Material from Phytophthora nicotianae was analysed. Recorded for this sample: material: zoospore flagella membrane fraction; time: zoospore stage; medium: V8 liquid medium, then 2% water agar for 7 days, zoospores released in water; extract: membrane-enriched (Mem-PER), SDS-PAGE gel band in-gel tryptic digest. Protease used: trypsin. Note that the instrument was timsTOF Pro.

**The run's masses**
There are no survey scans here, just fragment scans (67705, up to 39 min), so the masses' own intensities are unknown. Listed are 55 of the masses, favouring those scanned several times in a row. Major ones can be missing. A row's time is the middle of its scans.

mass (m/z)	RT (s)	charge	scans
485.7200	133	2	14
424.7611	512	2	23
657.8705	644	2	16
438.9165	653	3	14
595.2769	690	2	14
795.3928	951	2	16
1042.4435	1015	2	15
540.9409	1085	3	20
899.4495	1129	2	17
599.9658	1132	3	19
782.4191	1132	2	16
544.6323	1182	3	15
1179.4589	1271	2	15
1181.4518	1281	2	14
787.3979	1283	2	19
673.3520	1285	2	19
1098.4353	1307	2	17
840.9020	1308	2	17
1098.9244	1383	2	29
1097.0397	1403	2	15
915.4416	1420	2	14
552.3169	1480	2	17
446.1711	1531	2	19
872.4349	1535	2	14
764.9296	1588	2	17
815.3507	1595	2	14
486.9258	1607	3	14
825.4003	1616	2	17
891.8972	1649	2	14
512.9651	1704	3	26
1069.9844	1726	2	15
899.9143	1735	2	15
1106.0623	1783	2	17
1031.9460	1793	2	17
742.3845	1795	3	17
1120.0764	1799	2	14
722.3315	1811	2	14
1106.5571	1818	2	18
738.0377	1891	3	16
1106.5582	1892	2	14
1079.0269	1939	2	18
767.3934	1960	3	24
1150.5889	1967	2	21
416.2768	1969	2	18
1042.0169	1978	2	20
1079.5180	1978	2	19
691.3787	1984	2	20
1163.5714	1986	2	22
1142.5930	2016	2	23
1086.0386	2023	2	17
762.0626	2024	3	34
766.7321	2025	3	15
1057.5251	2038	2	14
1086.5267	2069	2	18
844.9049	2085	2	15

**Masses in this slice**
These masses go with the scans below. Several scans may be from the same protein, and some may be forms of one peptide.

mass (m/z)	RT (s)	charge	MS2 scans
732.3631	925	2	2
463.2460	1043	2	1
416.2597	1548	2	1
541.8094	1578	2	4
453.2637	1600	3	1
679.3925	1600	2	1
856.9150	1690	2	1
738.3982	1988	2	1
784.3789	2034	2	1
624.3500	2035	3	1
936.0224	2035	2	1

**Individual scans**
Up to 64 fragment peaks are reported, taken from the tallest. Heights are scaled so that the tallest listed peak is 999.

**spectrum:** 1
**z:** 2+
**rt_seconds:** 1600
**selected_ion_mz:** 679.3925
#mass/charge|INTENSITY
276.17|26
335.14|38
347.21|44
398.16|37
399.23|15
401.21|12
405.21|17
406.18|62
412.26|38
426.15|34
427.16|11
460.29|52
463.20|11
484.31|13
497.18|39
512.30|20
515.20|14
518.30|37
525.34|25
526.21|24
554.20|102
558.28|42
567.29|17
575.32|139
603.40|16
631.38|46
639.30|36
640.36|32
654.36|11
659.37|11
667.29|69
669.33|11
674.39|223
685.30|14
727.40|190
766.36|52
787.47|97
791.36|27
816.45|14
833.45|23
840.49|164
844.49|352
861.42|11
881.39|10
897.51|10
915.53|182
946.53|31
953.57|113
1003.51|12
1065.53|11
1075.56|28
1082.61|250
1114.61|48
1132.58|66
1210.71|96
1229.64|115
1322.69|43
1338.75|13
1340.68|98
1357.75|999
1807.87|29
Possible sequences: {"FKELISDLPAPK": "99%"}
Protein: enoyl-[acyl-carrier-protein] reductase (AM587_10015656, W2IHM9)
Matched peaks: b2 276.17, b3 405.21, y4 412.26, internal KELI 484.31, b4 518.30, y5 525.34, b5 631.38, y6 640.36, y7 727.40, b7 833.45, y8 840.49, b8 946.53, y9 953.57, y10 1082.61, b10 1114.61, y11 1210.71
Likely also present: EPGC(cam)AGLVDLATR (2+), giving y3 347.21, y4 460.29, b5 515.20, y5 575.32, y6 674.39, b7 685.30, y7 787.47, y8 844.49, y9 915.53, y10 1075.56, y11 1132.58, y12 1229.64

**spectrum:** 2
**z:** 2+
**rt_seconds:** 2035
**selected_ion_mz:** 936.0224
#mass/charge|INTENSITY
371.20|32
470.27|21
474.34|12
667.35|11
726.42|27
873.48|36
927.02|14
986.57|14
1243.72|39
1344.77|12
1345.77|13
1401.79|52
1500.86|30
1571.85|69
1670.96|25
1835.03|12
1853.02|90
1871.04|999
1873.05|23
Possible sequences: {"EAVAVGTGSLIFHDITLK": "99%"}
Protein: enoyl-[acyl-carrier-protein] reductase (AM587_10015656, W2IHM9)
Matched peaks: b4 371.20, b5 470.27, y4 474.34, b8-H2O 667.35, y6 726.42, y7 873.48, precursor-H2O^2 927.02, y8 986.57, y11 1243.72, y12 1344.77, y12 isotope 1345.77, y13 1401.79, y14 1500.86, y16 1670.96, precursor 1871.04

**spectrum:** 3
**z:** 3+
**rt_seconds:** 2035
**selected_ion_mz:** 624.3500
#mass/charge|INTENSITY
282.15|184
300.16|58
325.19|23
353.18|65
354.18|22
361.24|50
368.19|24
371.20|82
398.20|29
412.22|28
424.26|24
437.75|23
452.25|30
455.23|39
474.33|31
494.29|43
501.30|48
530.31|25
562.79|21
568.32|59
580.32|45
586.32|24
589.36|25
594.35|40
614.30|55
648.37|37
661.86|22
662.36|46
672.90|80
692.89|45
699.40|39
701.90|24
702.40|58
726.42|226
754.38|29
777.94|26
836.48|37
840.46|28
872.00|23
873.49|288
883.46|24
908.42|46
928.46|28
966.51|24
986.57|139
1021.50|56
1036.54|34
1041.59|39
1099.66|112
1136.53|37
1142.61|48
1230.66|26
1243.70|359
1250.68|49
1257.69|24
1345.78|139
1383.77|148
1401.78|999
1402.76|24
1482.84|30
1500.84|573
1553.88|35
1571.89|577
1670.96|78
Same neutral mass as scan 2, at another charge and at about the same time. Shared peaks include that scan's y4, y6, y7, y8, y11, y13, y14 and y16.
Possible sequences: {"EAVAVGTGSLIFHDITLK": "99%"}
Protein: enoyl-[acyl-carrier-protein] reductase (AM587_10015656, W2IHM9)
Matched peaks: b3-H2O 282.15, b3 300.16, b4-H2O 353.18, y3 361.24, b5-H2O 452.25, y4 474.33, y5 589.36, y12^2 672.90, y13-NH3^2 692.89, y6 726.42, b9-H2O 754.38, y15-NH3^2 777.94, y7 873.49, y8 986.57, y9 1099.66, y11 1243.70, y13-H2O 1383.77, y13 1401.78, y14-H2O 1482.84, y14 1500.84, y15-H2O 1553.88, y15 1571.89, y16 1670.96

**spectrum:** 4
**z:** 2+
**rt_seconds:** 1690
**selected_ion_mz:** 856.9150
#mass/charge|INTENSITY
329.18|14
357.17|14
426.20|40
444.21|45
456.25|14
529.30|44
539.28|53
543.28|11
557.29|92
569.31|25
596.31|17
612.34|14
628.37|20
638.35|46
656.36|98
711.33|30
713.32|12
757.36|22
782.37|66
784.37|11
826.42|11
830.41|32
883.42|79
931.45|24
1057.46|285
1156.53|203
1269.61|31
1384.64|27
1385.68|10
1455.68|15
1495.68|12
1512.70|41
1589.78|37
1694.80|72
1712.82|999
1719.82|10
Possible sequences: {"SLGADIVC(pam)TADYAGSAK": "90%"}
Protein: enoyl-[acyl-carrier-protein] reductase (AM587_10015656, W2IHM9)
Matched peaks: b4 329.18, internal LGAD 357.17, b5-H2O 426.20, b5 444.21, a6 529.30, b6-H2O 539.28, b6 557.29, y6 596.31, a7 628.37, b7-H2O 638.35, b7 656.36, y7 711.33, y8 782.37, b8 830.41, y9 883.42, b9 931.45, y10 1057.46, y11 1156.53, y12 1269.61, y13 1384.64, y14 1455.68, b15 1495.68, y15 1512.70, precursor 1712.82

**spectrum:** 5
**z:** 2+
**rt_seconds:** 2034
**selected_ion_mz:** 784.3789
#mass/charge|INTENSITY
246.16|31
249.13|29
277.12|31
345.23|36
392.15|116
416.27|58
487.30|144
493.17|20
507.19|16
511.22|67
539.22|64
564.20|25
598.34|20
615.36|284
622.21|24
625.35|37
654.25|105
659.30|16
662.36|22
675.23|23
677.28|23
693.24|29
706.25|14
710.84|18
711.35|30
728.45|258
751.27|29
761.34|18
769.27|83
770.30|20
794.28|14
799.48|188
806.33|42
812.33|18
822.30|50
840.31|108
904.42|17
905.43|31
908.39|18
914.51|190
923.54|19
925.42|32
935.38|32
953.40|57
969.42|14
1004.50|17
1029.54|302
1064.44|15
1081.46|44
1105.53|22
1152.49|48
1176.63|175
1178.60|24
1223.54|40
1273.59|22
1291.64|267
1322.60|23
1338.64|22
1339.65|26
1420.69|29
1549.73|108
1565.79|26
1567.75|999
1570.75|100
Possible sequences: {"FEDFDDALQAAVAR": "99%"}
Protein: enoyl-[acyl-carrier-protein] reductase (AM587_10015656, W2IHM9)
Matched peaks: y2 246.16, a2 249.13, b2 277.12, y3 345.23, b3 392.15, y4 416.27, y5 487.30, a4 511.22, b4 539.22, y6-NH3 598.34, y6 615.36, b5 654.25, y13^2 710.84, y7 728.45, b6-H2O 751.27, b6 769.27, y8 799.48, b7-H2O 822.30, b7 840.31, y9 914.51, b8-H2O 935.38, b8 953.40, y10 1029.54, b9 1081.46, b10 1152.49, b11 1223.54, y12 1291.64, b12 1322.60, y13 1420.69, precursor 1567.75

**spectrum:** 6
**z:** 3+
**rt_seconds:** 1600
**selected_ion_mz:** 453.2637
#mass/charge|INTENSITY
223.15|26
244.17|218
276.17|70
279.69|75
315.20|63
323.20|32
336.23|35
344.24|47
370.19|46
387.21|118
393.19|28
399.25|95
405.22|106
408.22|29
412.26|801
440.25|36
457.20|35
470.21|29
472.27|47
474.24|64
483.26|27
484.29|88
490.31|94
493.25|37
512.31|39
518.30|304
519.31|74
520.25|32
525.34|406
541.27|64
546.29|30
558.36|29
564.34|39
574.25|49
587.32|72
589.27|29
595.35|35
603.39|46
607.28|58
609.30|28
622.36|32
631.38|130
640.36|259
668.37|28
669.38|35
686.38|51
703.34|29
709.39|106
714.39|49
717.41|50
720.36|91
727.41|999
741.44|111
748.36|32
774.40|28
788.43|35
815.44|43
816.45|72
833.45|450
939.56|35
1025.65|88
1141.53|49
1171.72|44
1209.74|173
The same neutral mass as scan 1, at another charge and at about the same time. Recurring here: that scan's b3, b4, b5, b7, y4, y5, y6 and y7.
Possible sequences: {"FKELISDLPAPK": "99%"}
Protein: enoyl-[acyl-carrier-protein] reductase (AM587_10015656, W2IHM9)
Matched peaks: y2 244.17, b2 276.17, y3 315.20, b3-H2O 387.21, b3 405.22, b7-H2O^2 408.22, y4 412.26, a4 490.31, b4 518.30, y5 525.34, a5 603.39, y6-H2O 622.36, b5 631.38, y6 640.36, y7-H2O 709.39, y7 727.41, b7-H2O 815.44, b7 833.45

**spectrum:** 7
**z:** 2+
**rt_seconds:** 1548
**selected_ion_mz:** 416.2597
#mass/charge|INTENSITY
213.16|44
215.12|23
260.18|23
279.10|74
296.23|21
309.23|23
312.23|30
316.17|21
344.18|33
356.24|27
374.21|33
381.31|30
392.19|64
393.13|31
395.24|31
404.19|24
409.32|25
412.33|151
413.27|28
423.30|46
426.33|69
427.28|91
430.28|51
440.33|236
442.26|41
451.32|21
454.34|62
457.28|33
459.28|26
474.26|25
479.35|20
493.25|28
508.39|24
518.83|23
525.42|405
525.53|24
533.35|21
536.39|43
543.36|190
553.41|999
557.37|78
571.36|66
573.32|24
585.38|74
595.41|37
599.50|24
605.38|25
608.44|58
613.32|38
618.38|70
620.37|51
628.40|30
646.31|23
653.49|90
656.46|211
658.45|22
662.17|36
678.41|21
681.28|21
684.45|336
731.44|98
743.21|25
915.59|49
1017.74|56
Possible sequences: {"KVVLLME": "70%"}
Protein: enoyl-[acyl-carrier-protein] reductase (AM587_10015656, W2IHM9), if the peptide is right
Matched peaks: y2 279.10, internal VVL 312.23, y3 392.19, b4-NH3 423.30, b4 440.33, a5 525.42, b5 553.41, a6 656.46, b6 684.45

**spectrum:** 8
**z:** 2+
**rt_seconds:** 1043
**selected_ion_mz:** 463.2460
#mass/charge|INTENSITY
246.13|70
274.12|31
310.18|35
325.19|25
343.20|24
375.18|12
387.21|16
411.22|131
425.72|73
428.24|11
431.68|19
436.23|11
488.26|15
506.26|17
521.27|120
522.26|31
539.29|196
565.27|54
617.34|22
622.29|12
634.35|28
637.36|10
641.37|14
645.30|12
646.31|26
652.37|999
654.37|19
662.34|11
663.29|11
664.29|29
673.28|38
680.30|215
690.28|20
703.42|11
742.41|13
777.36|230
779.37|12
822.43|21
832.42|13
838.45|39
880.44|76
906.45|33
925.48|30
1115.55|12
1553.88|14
Possible sequences: {"SWIQTYK": "99%"}
Protein: enoyl-[acyl-carrier-protein] reductase (AM587_10015656, W2IHM9)
Matched peaks: a2 246.13, b2 274.12, y2 310.18, internal IQT-H2O 325.19, internal IQT 343.20, y3 411.22, internal IQTY 506.26, y4-H2O 521.27, y4-NH3 522.26, y4 539.29, y5-H2O 634.35, y5 652.37, b6 779.37, y6 838.45, precursor 925.48

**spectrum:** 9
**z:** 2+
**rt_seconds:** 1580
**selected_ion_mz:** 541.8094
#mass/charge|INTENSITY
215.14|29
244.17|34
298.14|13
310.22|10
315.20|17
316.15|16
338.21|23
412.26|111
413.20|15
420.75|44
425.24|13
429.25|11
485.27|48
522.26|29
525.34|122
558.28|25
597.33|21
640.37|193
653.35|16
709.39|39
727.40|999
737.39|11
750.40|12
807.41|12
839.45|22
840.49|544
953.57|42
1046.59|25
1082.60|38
Against scan 6, this peptide measures about 275.17 Da lighter. Recurring here: scan 6's y2, y3, y4, y5, y6 and y7. Shifted by that mass: that scan's b7 to 558.28 (b5 here).
Possible sequences: {"ELISDLPAPK": "99%"}
Protein: enoyl-[acyl-carrier-protein] reductase (AM587_10015656, W2IHM9)
Matched peaks: a2 215.14, y2 244.17, internal ISD-H2O 298.14, y3 315.20, internal ISD 316.15, b3-H2O 338.21, y4 412.26, internal SDLP 413.20, y8^2 420.75, b4-H2O 425.24, y5 525.34, b5 558.28, y6 640.37, b6-H2O 653.35, y7-H2O 709.39, y7 727.40, b7-H2O 750.40, y8 840.49, y9 953.57

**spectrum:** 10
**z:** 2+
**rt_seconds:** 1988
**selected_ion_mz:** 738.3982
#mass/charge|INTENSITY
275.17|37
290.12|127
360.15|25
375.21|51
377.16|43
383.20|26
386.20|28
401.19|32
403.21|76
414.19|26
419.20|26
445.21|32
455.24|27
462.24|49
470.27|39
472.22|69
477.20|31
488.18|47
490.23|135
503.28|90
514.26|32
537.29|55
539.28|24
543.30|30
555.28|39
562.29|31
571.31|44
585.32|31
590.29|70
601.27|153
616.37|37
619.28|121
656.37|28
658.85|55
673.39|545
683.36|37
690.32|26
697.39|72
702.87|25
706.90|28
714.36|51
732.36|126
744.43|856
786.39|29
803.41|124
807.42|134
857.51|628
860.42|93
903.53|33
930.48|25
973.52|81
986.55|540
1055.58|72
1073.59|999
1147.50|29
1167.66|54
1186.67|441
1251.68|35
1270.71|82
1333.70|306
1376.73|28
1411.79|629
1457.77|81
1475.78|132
Possible sequences: {"AAM(ox)LSELAGLVEAGK": "99%"}
Protein: enoyl-[acyl-carrier-protein] reductase (AM587_10015656, W2IHM9)
Matched peaks: y3 275.17, b3 290.12, y4-H2O 386.20, b4 403.21, a5 462.24, b5-H2O 472.22, internal M(ox)LSE 477.20, b5 490.23, y5 503.28, b6-CH4SO 555.28, y12-NH3^2 585.32, b6-H2O 601.27, y6 616.37, b6 619.28, y7-NH3 656.37, y13-NH3^2 658.85, y7 673.39, y14^2 702.87, b7-H2O 714.36, b7 732.36, y8 744.43, b8 803.41, y9 857.51, b9 860.42, b10 973.52, y10 986.55, y11-H2O 1055.58, y11 1073.59, y12 1186.67, y13 1333.70, precursor 1475.78

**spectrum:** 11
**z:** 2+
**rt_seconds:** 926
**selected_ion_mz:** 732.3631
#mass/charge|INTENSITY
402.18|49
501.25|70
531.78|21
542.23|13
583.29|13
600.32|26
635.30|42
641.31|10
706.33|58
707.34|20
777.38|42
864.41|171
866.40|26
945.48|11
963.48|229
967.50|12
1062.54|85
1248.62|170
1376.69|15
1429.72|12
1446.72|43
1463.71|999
Possible sequences: {"SQWVKDSTVEER": "90%"}
Protein: enoyl-[acyl-carrier-protein] reductase (AM587_10015656, W2IHM9)
Matched peaks: b3 402.18, b4 501.25, y9^2 531.78, y8-H2O 945.48, y8 963.48, y9 1062.54, y10 1248.62, y11 1376.69, precursor 1463.71

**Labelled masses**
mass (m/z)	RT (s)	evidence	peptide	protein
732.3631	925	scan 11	SQWVKDSTVEER	enoyl-[acyl-carrier-protein] reductase (W2IHM9)
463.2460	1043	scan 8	SWIQTYK	enoyl-[acyl-carrier-protein] reductase (W2IHM9)
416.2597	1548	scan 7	KVVLLME (uncertain)	enoyl-[acyl-carrier-protein] reductase (W2IHM9), if the peptide is right
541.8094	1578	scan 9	ELISDLPAPK	enoyl-[acyl-carrier-protein] reductase (W2IHM9)
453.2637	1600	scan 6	FKELISDLPAPK	enoyl-[acyl-carrier-protein] reductase (W2IHM9)
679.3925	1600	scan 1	FKELISDLPAPK	enoyl-[acyl-carrier-protein] reductase (W2IHM9)
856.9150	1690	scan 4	SLGADIVC(pam)TADYAGSAK	enoyl-[acyl-carrier-protein] reductase (W2IHM9)
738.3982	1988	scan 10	AAM(ox)LSELAGLVEAGK	enoyl-[acyl-carrier-protein] reductase (W2IHM9)
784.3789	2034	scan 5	FEDFDDALQAAVAR	enoyl-[acyl-carrier-protein] reductase (W2IHM9)
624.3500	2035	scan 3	EAVAVGTGSLIFHDITLK	enoyl-[acyl-carrier-protein] reductase (W2IHM9)
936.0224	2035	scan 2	EAVAVGTGSLIFHDITLK	enoyl-[acyl-carrier-protein] reductase (W2IHM9)

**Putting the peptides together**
- Scans 1, 2, 3, 4, 5, 6, 8, 9, 10 and 11: 8 peptides of enoyl-[acyl-carrier-protein] reductase (AM587_10015656, W2IHM9). These scans cover residues 205-233, 266-283, 288-314 and 317-337 of its 348 residues. Scan 7 may belong here too.